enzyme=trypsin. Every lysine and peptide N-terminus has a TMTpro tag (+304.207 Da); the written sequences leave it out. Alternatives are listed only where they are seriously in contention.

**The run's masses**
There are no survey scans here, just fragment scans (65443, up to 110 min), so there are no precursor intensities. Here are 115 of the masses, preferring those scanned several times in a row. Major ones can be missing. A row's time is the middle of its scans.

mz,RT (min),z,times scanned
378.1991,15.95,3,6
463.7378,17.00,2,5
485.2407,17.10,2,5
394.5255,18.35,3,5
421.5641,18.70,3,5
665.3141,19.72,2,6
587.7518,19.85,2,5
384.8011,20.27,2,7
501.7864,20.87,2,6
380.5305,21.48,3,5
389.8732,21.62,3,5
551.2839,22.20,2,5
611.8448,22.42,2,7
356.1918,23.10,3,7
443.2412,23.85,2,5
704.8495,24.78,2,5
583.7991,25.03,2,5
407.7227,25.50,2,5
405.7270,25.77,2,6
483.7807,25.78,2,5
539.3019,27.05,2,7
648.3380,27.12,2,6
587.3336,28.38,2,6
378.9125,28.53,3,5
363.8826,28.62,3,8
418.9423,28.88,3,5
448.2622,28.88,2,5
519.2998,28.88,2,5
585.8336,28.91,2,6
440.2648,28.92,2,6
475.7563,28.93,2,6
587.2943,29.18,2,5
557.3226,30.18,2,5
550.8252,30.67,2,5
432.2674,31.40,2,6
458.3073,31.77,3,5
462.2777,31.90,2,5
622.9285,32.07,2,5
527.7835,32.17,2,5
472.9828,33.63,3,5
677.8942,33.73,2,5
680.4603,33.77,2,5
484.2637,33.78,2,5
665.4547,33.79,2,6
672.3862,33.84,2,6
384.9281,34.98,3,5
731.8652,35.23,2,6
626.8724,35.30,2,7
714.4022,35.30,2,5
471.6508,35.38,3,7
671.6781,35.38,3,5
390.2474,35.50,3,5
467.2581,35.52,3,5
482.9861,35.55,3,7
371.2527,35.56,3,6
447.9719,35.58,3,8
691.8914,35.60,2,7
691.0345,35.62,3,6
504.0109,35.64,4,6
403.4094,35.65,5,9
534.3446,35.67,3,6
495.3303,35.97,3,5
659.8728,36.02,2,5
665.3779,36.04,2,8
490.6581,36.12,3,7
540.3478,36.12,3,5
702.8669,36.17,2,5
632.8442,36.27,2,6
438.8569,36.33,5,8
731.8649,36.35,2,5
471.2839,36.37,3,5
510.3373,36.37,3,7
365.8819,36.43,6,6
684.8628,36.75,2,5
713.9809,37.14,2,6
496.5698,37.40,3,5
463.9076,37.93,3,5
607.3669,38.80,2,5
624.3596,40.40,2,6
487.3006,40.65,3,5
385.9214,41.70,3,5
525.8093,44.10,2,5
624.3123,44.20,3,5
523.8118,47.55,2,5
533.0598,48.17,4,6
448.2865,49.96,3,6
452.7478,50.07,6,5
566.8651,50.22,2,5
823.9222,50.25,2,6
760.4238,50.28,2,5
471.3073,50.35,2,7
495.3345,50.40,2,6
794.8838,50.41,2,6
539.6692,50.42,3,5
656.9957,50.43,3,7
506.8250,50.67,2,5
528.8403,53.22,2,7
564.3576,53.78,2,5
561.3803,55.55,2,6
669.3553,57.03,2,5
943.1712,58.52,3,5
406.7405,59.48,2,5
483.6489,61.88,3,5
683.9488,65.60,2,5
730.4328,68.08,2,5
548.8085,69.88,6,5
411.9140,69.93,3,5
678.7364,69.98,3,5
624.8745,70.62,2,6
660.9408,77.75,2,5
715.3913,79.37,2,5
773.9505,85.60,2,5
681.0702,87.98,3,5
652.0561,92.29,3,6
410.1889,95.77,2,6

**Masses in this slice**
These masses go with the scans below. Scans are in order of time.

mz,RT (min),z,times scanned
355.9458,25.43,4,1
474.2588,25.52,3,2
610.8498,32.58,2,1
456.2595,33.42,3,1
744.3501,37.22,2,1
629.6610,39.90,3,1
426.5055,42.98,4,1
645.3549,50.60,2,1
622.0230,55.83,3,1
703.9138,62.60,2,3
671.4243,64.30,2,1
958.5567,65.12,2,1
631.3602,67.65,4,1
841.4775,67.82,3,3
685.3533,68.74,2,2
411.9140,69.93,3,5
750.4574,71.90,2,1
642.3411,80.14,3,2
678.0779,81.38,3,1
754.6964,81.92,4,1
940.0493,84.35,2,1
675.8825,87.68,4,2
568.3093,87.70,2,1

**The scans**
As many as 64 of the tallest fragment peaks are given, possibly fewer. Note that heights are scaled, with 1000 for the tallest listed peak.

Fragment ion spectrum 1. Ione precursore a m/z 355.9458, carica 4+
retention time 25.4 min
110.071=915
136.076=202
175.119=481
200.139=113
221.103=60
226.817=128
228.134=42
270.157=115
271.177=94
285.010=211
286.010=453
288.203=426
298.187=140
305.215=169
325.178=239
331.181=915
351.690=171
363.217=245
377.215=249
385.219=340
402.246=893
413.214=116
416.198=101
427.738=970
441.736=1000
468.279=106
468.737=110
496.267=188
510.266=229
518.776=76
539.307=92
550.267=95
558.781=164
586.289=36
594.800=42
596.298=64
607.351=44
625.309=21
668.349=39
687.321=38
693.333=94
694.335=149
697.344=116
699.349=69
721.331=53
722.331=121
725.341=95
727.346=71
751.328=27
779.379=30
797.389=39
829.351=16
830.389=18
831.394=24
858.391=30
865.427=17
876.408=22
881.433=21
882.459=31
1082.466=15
Ion assignments: 175.12 y1; 288.20 y2; 402.25 y3; 539.31 y4; 270.16 y4^2+; 668.35 y5; 797.39 y6; 468.28 b1; 377.22 b3^2+; 882.46 b4; 441.74 b4^2+; 510.27 b5^2+; 271.18 y2-NH3; 385.22 y3-NH3; 779.38 y6-H2O; 468.74 y7-NH3^2+; 607.35 b2-NH3; 351.69 parent-NH3^4+; 200.14 internal NL-CO; 228.13 internal NL; 110.07 immonium H; 136.08 immonium Y; 305.22 intact tag
Best match: YREEHNLR
Certainty: 0.99
Lower-ranked matches: none

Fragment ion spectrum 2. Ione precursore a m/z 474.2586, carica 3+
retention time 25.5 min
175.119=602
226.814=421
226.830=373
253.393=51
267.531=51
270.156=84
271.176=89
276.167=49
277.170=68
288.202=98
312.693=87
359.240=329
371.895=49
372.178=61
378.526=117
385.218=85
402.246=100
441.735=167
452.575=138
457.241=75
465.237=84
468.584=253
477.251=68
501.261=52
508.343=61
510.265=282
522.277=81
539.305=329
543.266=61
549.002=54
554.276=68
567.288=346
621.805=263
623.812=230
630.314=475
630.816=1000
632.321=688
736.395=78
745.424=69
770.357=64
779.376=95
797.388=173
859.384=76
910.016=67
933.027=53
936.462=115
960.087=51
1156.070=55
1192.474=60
Same neutral mass as scan 1, in a different charge state and at about the same time. The peaks in common include scan 1's b4^2+, b5^2+, y1, y2, y3, y4, y4^2+ and y6.
Ion assignments: 175.12 y1; 288.20 y2; 402.25 y3; 539.31 y4; 270.16 y4^2+; 797.39 y6; 477.25 y7^2+; 312.69 b2^2+; 441.74 b4^2+; 510.27 b5^2+; 567.29 b6^2+; 271.18 y2-NH3; 385.22 y3-NH3; 522.28 y4-NH3; 779.38 y6-H2O; 936.46 y7-NH3; 736.40 b3-NH3; 501.26 b5-H2O^2+; 468.58 parent-NH3^3+
Best match: YREEHNLR
Certainty: 0.99
Lower-ranked matches: none

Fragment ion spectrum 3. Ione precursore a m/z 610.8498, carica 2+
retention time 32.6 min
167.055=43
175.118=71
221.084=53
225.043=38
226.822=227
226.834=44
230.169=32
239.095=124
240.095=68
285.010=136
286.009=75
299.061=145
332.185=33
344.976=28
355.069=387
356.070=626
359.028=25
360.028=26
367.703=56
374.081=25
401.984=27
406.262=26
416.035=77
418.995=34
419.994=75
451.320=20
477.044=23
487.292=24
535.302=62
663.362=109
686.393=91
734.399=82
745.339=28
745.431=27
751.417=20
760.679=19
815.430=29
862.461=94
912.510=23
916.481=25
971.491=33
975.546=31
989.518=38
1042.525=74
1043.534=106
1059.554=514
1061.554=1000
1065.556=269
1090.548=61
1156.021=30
Ion assignments: 175.12 y1; 487.29 y4; 686.39 y6; 815.43 y7; 406.26 b1; 535.30 b2; 663.36 b3; 734.40 b4; 862.46 b5; 975.55 b6
Best match: TEQAQLAR
Certainty: 0.90
Lower-ranked matches: none

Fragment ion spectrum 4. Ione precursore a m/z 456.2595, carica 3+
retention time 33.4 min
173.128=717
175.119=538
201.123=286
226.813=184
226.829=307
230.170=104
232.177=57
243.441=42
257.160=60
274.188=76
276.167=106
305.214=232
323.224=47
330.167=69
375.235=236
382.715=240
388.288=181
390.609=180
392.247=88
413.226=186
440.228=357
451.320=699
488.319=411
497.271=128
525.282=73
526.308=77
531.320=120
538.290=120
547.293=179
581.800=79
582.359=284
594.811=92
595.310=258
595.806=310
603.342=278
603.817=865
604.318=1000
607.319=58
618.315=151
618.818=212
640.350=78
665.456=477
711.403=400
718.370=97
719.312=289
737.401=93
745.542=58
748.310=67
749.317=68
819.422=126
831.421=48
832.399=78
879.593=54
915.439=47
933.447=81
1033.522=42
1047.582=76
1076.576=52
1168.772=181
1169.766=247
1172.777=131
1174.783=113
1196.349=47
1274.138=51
Ion assignments: 175.12 y1; 274.19 y2; 375.24 y3; 488.32 y4; 603.34 y5; 718.37 y6; 819.42 y7; 392.25 b1; 382.72 b4^2+; 440.23 b5^2+; 547.29 b7^2+; 257.16 y2-NH3; 531.32 b2-NH3; 538.29 b7-H2O^2+; 330.17 internal DLT; 305.21 intact tag
Best match: SRTDDLTVR
Certainty: 0.99
Lower-ranked matches: none

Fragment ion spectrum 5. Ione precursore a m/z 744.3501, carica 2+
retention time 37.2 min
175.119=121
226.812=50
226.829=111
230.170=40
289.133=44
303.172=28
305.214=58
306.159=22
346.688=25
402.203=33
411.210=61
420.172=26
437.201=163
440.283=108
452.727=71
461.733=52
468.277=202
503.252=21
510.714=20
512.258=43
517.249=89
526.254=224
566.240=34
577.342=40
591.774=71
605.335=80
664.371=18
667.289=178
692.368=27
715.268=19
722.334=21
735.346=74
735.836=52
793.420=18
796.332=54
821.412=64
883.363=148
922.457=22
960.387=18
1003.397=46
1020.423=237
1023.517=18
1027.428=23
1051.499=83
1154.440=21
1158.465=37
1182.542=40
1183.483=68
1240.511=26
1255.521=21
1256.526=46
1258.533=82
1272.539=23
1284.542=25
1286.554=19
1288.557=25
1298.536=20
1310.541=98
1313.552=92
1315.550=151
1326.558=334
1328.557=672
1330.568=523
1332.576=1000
Ion assignments: 175.12 y1; 306.16 y2; 437.20 y3; 566.24 y4; 667.29 y5; 796.33 y6; 883.36 y7; 1020.42 y8; 510.71 y8^2+; 468.28 b1; 605.34 b2; 692.37 b3; 821.41 b4; 411.21 b4^2+; 922.46 b5; 461.73 b5^2+; 1051.50 b6; 526.25 b6^2+; 1182.54 b7; 591.77 b7^2+; 289.13 y2-NH3; 420.17 y3-NH3; 1003.40 y8-NH3; 402.20 b4-H2O^2+; 452.73 b5-H2O^2+; 517.25 b6-H2O^2+; 440.28 a1; 577.34 a2; 664.37 a3; 793.42 a4; 735.35 parent-H2O^2+; 735.84 parent-NH3^2+; 305.21 intact tag
Best match: YHSETEMMR
Certainty: 0.99
Lower-ranked matches: none

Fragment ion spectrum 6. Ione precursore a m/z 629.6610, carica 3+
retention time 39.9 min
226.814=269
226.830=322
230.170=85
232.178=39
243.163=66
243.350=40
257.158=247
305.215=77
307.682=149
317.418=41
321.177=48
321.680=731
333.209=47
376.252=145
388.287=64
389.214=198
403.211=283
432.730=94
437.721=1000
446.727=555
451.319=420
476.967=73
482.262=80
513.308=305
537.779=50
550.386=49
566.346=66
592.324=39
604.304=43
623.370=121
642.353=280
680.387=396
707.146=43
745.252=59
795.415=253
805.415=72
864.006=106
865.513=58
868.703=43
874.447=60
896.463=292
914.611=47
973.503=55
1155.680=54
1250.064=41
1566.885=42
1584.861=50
Ion assignments: 451.32 y1; 566.35 y2; 623.37 y3; 680.39 y4; 795.42 y5; 896.46 y6; 376.25 b1; 513.31 b2; 257.16 b2^2+; 642.35 b3; 321.68 b3^2+; 805.42 b4; 403.21 b4^2+; 446.73 b5^2+; 604.30 b8^2+; 437.72 b5-H2O^2+; 973.50 b6-H2O; 537.78 b7-H2O^2+; 305.22 intact tag
Best match: AHEYSVTDGGDK
Certainty: 0.99
Lower-ranked matches: none

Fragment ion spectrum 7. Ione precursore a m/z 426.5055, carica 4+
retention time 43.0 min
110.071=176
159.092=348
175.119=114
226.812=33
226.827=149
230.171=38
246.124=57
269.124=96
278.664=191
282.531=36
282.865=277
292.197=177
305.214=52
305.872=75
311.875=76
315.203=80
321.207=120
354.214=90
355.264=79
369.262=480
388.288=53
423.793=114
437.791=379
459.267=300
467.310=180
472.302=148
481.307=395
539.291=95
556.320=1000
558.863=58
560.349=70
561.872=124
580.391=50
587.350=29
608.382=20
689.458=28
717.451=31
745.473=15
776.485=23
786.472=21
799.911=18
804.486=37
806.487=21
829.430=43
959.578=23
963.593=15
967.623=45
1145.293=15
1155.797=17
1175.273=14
Ion assignments: 175.12 y1; 459.27 y4; 556.32 y5; 278.66 y5^2+; 829.43 y7; 369.26 b1^2+; 437.79 b2^2+; 292.20 b2^3+; 481.31 b3^2+; 321.21 b3^3+; 539.29 y5-NH3; 472.30 b3-H2O^2+; 269.12 internal PGN; 110.07 immonium H; 159.09 immonium W; 305.21 intact tag
Best match: KHSWPGNIR
Certainty: 0.99
Lower-ranked matches: none

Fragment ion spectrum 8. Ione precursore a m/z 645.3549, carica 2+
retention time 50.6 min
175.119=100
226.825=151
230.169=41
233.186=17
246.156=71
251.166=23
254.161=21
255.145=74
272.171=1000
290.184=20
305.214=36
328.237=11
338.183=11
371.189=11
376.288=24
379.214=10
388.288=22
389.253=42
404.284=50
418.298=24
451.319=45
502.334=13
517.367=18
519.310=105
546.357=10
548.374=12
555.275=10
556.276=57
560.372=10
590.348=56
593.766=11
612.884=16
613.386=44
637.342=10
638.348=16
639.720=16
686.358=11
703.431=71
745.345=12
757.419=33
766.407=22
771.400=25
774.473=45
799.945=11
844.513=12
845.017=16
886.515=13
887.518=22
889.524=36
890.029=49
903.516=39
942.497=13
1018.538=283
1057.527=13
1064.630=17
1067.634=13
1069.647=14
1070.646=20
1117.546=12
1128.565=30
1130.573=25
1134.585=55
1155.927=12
Ion assignments: 175.12 y1; 272.17 y2; 771.40 y7; 404.28 b1; 519.31 b2; 590.35 b3; 703.43 b4; 774.47 b5; 903.52 b6; 1018.54 b7; 254.16 y2-H2O; 255.15 y2-NH3; 376.29 a1; 305.21 intact tag
Best match: VDALAEDPR
Certainty: 0.99
Lower-ranked matches: none

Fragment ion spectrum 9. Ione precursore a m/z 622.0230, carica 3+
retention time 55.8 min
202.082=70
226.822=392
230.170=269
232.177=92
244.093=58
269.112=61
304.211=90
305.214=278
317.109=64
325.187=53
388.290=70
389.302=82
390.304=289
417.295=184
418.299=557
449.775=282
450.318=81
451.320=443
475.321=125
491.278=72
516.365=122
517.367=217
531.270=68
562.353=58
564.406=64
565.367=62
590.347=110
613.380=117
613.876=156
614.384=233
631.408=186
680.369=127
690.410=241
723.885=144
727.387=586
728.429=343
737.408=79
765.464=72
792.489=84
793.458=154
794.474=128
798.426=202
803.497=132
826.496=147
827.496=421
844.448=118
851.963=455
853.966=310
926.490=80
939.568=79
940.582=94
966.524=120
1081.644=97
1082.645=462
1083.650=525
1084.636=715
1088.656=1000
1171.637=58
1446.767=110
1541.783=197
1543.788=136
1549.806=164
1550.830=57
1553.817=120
Ion assignments: 304.21 y2^2+; 449.78 y4^2+; 1171.64 y7; 1446.77 y9; 723.89 y9^2+; 418.30 b1; 565.37 b2; 966.52 b6; 390.30 a1; 305.21 intact tag
Best match: IFQGTDYQKR
Certainty: 0.90
Lower-ranked matches: none

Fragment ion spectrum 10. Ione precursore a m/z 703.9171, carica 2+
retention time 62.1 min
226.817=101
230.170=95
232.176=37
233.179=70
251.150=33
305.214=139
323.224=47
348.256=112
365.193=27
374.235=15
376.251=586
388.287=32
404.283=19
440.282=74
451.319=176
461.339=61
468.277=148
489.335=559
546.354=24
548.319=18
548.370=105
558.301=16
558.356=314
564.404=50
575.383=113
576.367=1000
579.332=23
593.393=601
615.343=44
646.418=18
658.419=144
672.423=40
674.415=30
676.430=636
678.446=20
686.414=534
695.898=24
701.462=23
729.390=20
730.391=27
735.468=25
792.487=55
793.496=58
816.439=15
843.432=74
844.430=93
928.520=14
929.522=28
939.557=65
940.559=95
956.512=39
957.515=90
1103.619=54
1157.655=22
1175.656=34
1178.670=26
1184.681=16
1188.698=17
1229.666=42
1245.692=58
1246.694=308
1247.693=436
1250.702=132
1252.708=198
Ion assignments: 451.32 y1; 564.40 y2; 678.45 y3; 735.47 y4; 792.49 y5; 939.56 y6; 468.28 b1; 615.34 b2; 729.39 b4; 843.43 b5; 956.51 b6; 440.28 a1; 928.52 a6; 305.21 intact tag
Best match: YFGGNIK
Certainty: 0.90
Lower-ranked matches: none

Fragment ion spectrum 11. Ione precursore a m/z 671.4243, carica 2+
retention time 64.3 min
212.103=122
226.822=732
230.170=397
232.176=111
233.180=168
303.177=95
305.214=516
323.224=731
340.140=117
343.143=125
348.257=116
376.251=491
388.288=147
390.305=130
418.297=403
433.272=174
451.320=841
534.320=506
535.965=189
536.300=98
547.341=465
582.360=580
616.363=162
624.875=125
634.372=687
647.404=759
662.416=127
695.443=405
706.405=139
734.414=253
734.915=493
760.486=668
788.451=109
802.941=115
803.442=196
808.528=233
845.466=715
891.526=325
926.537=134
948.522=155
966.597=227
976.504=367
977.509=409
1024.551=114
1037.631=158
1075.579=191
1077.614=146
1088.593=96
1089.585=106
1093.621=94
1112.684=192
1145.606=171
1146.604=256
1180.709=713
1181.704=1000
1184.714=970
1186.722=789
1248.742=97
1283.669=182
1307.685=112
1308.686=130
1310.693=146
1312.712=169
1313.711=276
Ion assignments: 451.32 y1; 582.36 y2; 695.44 y3; 808.53 y4; 966.60 y6; 376.25 b1; 433.27 b2; 534.32 b3; 647.40 b4; 760.49 b5; 891.53 b6; 348.26 a1; 662.42 parent-H2O^2+; 305.21 intact tag
Best match: AGTLIMK
Certainty: 0.99
Lower-ranked matches: none

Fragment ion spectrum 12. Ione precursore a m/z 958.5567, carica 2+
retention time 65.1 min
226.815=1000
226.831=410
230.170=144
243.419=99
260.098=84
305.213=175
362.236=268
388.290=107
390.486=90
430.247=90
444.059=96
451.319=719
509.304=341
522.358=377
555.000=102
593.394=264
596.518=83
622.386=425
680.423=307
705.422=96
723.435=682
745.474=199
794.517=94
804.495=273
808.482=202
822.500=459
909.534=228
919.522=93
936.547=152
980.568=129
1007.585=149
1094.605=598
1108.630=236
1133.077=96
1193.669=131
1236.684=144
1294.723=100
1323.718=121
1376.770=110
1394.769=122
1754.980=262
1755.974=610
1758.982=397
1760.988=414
Ion assignments: 451.32 y1; 522.36 y2; 593.39 y3; 680.42 y4; 808.48 y5; 936.55 y6; 1007.59 y7; 1094.61 y8; 1193.67 y9; 1294.72 y10; 362.24 b1; 509.30 b2; 622.39 b3; 723.44 b4; 822.50 b5; 909.53 b6; 980.57 b7; 1108.63 b8; 1236.68 b9; 1323.72 b10; 1394.77 b11; 919.52 y6-NH3; 705.42 b4-H2O; 804.50 b5-H2O; 305.21 intact tag
Best match: GFLTVSAQQSAAK
Certainty: 0.99
Lower-ranked matches: none

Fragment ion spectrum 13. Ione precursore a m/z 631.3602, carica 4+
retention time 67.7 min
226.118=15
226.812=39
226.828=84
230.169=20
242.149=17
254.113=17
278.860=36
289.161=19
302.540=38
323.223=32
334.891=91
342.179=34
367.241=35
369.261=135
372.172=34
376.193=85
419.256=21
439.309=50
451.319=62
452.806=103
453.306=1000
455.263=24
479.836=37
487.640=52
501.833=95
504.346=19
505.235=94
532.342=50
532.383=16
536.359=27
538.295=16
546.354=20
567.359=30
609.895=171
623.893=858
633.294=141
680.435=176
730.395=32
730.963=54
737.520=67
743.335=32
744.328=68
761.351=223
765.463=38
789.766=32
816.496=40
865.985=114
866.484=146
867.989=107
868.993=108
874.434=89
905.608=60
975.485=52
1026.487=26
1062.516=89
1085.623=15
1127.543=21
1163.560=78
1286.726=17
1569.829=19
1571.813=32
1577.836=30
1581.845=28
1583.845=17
Ion assignments: 289.16 y2; 376.19 y3; 505.24 y4; 633.29 y5; 761.35 y6; 874.43 y7; 975.49 y8; 1062.52 y9; 1163.56 y10; 737.52 b1; 369.26 b1^2+; 905.61 b3; 453.31 b3^2+; 501.83 b4^2+; 623.89 b6^2+; 680.44 b7^2+; 730.96 b8^2+; 743.34 y6-H2O; 744.33 y6-NH3; 372.17 y6-H2O^2+; 765.46 b9-H2O^2+; 242.15 internal LQ; 342.18 internal PPF; 455.26 internal PPFI
Best match: KPAPPFITSTLQQESNR
Certainty: 0.99
Lower-ranked matches: none

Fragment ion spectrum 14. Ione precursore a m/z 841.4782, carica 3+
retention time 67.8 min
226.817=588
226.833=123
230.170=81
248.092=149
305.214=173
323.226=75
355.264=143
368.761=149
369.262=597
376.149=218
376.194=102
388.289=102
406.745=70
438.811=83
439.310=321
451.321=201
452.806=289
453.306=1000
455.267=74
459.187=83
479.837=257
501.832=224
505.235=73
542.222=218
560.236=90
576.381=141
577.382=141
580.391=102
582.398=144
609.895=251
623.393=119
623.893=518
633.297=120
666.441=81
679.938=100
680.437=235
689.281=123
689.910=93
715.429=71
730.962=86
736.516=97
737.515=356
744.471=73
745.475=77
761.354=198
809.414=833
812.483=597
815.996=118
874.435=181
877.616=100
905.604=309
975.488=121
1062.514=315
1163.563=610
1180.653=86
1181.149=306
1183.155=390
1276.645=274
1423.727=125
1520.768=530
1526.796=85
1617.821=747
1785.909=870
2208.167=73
Same neutral mass as scan 13, at another charge and at about the same time. The peaks in common include scan 13's y3, y4, y5, y6, y7, y8, y9 and y10.
Ion assignments: 376.19 y3; 505.24 y4; 633.30 y5; 761.35 y6; 874.44 y7; 975.49 y8; 1062.51 y9; 1163.56 y10; 1276.65 y11; 1423.73 y12; 1520.77 y13; 1617.82 y14; 809.41 y14^2+; 1785.91 y16; 737.52 b1; 369.26 b1^2+; 905.60 b3; 453.31 b3^2+; 501.83 b4^2+; 623.89 b6^2+; 680.44 b7^2+; 730.96 b8^2+; 816.00 b10-H2O^2+; 877.62 a3; 455.27 internal PPFI; 305.21 intact tag
Best match: KPAPPFITSTLQQESNR
Certainty: 0.99
Lower-ranked matches: none

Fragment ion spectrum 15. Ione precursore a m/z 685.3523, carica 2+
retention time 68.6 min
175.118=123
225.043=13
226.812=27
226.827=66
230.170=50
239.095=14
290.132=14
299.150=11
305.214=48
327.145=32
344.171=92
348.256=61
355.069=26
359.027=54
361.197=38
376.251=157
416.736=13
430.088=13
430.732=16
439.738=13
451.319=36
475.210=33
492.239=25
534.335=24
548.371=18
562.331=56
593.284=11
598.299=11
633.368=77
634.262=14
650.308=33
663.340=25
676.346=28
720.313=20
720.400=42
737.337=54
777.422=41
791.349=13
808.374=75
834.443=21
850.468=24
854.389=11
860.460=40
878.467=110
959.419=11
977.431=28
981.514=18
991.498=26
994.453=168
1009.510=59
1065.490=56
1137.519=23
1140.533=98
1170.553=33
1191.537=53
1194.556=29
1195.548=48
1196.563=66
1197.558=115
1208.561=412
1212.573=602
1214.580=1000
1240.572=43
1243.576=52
Ion assignments: 175.12 y1; 361.20 y2; 492.24 y3; 593.28 y4; 650.31 y5; 737.34 y6; 808.37 y7; 994.45 y8; 376.25 b1; 562.33 b2; 633.37 b3; 720.40 b4; 777.42 b5; 878.47 b6; 1009.51 b7; 344.17 y2-NH3; 475.21 y3-NH3; 720.31 y6-NH3; 791.35 y7-NH3; 977.43 y8-NH3; 860.46 b6-H2O; 991.50 b7-H2O; 348.26 a1; 534.34 a2; 850.47 a6; 981.51 a7; 676.35 parent-H2O^2+; 305.21 intact tag
Best match: AWASGTMWR
Certainty: 0.99
Lower-ranked matches: none

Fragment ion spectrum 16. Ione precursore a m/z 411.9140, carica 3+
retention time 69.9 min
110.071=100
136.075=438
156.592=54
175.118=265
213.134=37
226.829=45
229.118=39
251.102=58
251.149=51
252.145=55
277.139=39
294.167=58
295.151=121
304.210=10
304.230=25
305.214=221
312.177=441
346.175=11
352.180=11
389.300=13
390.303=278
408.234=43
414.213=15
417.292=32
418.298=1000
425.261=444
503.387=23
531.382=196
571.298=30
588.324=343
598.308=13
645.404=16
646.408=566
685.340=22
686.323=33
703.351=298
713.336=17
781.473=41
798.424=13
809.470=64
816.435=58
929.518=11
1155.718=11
Ion assignments: 175.12 y1; 312.18 y2; 156.59 y2^2+; 425.26 y3; 213.13 y3^2+; 588.32 y4; 703.35 y5; 352.18 y5^2+; 816.44 y6; 418.30 b1; 531.38 b2; 646.41 b3; 809.47 b4; 294.17 y2-H2O; 295.15 y2-NH3; 408.23 y3-NH3; 571.30 y4-NH3; 685.34 y5-H2O; 686.32 y5-NH3; 798.42 y6-H2O; 390.30 a1; 503.39 a2; 781.47 a4; 229.12 internal LD; 251.15 internal LH; 414.21 internal YLH; 110.07 immonium H; 136.08 immonium Y; 305.21 intact tag
Best match: LLDYLHR
Certainty: 0.99
Lower-ranked matches: none

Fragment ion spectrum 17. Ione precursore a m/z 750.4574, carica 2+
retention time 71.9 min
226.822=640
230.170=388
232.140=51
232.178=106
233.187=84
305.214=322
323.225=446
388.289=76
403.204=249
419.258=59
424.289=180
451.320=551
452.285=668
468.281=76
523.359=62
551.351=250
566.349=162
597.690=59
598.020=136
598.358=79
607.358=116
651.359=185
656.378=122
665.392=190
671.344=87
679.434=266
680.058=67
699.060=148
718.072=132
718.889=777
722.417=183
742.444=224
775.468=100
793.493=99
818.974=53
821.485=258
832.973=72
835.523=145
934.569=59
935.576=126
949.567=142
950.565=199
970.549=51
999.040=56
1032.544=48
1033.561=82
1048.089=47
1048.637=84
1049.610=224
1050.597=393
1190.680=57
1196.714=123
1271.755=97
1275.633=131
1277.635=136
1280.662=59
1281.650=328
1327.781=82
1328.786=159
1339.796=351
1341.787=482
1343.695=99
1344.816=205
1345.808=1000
Ion assignments: 451.32 y1; 566.35 y2; 679.43 y3; 835.52 y5; 949.57 y6; 1048.64 y7; 452.29 b1; 551.35 b2; 665.39 b3; 722.42 b4; 821.49 b5; 934.57 b6; 424.29 a1; 523.36 a2; 793.49 a5; 305.21 intact tag
Best match: FVNGVLDK
Certainty: 0.99
Lower-ranked matches: none

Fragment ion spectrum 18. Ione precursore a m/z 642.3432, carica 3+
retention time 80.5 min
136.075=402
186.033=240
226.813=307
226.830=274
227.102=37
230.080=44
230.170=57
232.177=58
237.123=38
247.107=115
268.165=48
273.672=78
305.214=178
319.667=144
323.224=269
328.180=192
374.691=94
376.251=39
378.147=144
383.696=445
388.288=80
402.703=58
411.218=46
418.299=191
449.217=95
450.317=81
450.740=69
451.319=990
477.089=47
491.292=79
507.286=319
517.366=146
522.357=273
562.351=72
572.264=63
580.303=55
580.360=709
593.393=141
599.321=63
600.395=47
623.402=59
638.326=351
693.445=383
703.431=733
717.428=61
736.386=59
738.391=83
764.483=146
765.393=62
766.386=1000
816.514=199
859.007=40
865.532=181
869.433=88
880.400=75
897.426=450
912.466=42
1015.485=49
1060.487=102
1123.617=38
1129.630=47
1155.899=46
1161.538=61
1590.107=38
Ion assignments: 451.32 y1; 580.36 y2; 693.45 y3; 764.48 y4; 865.53 y5; 491.29 b1; 638.33 b2; 766.39 b3; 897.43 b4; 1060.49 b5; 1161.54 b6; 562.35 y2-H2O; 880.40 b4-NH3; 738.39 a3; 869.43 a4; 136.08 immonium Y; 305.21 intact tag
Best match: WM[Oxidation]QMYTALEK
Certainty: 0.99
Lower-ranked matches: none

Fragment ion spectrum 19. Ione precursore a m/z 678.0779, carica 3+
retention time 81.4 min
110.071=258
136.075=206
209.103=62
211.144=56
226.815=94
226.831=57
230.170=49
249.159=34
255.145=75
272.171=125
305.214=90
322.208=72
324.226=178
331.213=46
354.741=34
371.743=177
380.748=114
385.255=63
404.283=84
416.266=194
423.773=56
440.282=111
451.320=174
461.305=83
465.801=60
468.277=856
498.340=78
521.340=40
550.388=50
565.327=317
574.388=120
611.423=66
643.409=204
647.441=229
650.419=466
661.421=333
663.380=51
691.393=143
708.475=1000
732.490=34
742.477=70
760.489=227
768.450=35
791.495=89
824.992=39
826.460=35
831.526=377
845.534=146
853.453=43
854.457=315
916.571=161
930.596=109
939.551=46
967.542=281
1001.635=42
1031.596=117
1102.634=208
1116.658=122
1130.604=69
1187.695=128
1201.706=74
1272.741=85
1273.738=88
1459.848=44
Ion assignments: 272.17 y2; 385.26 y3; 498.34 y4; 611.42 y5; 708.48 y6; 354.74 y6^2+; 845.53 y7; 916.57 y8; 1031.60 y9; 1102.63 y10; 1201.71 y11; 1272.74 y12; 404.28 b1; 461.31 b2; 574.39 b3; 661.42 b4; 760.49 b5; 831.53 b6; 930.60 b7; 1001.64 b8; 1116.66 b9; 1187.70 b10; 255.15 y2-NH3; 643.41 b4-H2O; 742.48 b5-H2O; 732.49 a5; 209.10 internal AH; 211.14 internal PL; 324.23 internal PLL; 110.07 immonium H; 305.21 intact tag; 1273.74 y12 iso1
Best match: VGLSVAVADAHPLLIPR
Certainty: 0.99
Lower-ranked matches: none

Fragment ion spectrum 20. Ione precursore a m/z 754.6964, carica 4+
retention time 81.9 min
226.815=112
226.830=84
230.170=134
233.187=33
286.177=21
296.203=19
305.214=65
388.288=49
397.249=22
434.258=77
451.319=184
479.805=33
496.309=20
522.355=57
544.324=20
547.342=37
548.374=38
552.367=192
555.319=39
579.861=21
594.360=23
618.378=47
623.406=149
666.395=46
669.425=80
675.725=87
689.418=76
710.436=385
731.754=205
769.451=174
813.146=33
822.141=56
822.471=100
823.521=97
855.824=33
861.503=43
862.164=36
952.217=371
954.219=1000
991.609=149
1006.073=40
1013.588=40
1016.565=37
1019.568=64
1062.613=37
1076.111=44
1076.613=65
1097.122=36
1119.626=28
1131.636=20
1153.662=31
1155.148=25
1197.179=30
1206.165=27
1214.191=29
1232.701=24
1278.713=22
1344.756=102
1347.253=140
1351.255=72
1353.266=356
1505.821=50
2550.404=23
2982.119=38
Ion assignments: 451.32 y1; 552.37 y2; 623.41 y3; 710.44 y4; 823.52 y5; 991.61 y7; 496.31 y7^2+; 861.50 y19^3+; 434.26 b1; 547.34 b2; 618.38 b3; 689.42 b4; 479.81 b6^2+; 544.32 b7^2+; 1505.82 b11; 675.73 b13^3+; 1097.12 b15^2+; 731.75 b15^3+; 1153.66 b16^2+; 769.45 b16^3+; 1197.18 b17^2+; 1232.70 b18^2+; 822.14 b18^3+; 855.82 b19^3+; 305.21 intact tag; 822.47 b18^3+ iso1
Best match: ELAAIREVFGDKSPAISATK
Certainty: 0.99
Lower-ranked matches: none

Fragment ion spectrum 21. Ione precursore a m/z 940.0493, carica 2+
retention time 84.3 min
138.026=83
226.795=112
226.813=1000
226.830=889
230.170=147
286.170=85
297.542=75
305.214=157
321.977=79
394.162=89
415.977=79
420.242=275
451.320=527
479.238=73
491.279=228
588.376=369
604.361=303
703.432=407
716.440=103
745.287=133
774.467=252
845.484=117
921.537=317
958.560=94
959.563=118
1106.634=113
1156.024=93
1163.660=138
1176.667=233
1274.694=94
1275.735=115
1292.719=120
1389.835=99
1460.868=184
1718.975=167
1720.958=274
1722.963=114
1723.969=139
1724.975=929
Ion assignments: 451.32 y1; 588.38 y2; 716.44 y3; 845.48 y4; 958.56 y5; 1176.67 y7; 1275.74 y8; 420.24 b1; 491.28 b2; 604.36 b3; 703.43 b4; 774.47 b5; 921.54 b6; 1163.66 b8; 1274.69 b9-NH3; 305.21 intact tag
Best match: DALVAFLEQHK
Certainty: 0.99
Lower-ranked matches: none

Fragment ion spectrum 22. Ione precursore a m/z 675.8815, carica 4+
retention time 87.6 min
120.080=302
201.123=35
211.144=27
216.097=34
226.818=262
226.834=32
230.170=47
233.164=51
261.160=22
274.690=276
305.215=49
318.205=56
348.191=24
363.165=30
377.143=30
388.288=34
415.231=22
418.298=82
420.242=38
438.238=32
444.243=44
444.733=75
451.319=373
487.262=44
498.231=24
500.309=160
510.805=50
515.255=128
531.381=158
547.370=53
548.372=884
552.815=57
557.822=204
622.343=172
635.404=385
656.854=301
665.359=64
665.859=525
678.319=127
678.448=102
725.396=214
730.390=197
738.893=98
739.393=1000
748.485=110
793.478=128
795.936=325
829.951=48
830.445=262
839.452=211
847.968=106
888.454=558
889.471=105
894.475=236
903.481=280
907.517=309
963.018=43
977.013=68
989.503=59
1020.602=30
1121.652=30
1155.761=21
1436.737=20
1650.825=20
Ion assignments: 451.32 y1; 548.37 y2; 274.69 y2^2+; 635.40 y3; 318.21 y3^2+; 748.49 y4; 420.24 b1; 500.31 b3^2+; 557.82 b4^2+; 622.34 b5^2+; 665.86 b6^2+; 739.39 b7^2+; 795.94 b8^2+; 839.45 b9^2+; 903.48 b10^2+; 977.01 b11^2+; 656.85 b6-H2O^2+; 730.39 b7-H2O^2+; 830.45 b9-H2O^2+; 894.48 b10-H2O^2+; 201.12 internal IS; 216.10 internal SQ; 233.16 internal FI-CO; 261.16 internal FI; 348.19 internal SFI; 363.17 internal SQF; 120.08 immonium F; 305.22 intact tag
Best match: DFKDESFISQFLSPK
Certainty: 0.99
Lower-ranked matches: none

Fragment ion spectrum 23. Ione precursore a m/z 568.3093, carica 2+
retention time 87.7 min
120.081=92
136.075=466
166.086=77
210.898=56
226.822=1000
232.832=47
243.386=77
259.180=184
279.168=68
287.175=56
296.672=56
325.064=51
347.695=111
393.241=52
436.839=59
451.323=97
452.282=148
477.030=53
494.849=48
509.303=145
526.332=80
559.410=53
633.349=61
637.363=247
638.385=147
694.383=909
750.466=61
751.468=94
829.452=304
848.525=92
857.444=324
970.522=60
Ion assignments: 166.09 y1; 279.17 y2; 452.28 b1; 509.30 b2; 637.36 b3; 694.38 b4; 857.44 b5; 970.52 b6; 829.45 a5; 120.08 immonium F; 136.08 immonium Y
Best match: FGQGYLF
Certainty: 0.99
Lower-ranked matches: none

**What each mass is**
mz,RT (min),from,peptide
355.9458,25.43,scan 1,YREEHNLR
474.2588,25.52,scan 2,YREEHNLR
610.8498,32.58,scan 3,TEQAQLAR
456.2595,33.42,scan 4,SRTDDLTVR
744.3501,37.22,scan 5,YHSETEMMR
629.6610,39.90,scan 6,AHEYSVTDGGDK
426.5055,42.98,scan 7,KHSWPGNIR
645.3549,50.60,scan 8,VDALAEDPR
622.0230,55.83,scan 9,IFQGTDYQKR
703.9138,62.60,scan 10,YFGGNIK
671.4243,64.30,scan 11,AGTLIMK
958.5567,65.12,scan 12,GFLTVSAQQSAAK
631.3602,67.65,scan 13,KPAPPFITSTLQQESNR
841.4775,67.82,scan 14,KPAPPFITSTLQQESNR
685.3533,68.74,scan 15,AWASGTMWR
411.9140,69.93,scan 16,LLDYLHR
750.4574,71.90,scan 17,FVNGVLDK
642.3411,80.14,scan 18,WM[Oxidation]QMYTALEK
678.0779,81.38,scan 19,VGLSVAVADAHPLLIPR
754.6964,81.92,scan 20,ELAAIREVFGDKSPAISATK
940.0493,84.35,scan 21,DALVAFLEQHK
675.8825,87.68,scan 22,DFKDESFISQFLSPK
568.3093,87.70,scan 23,FGQGYLF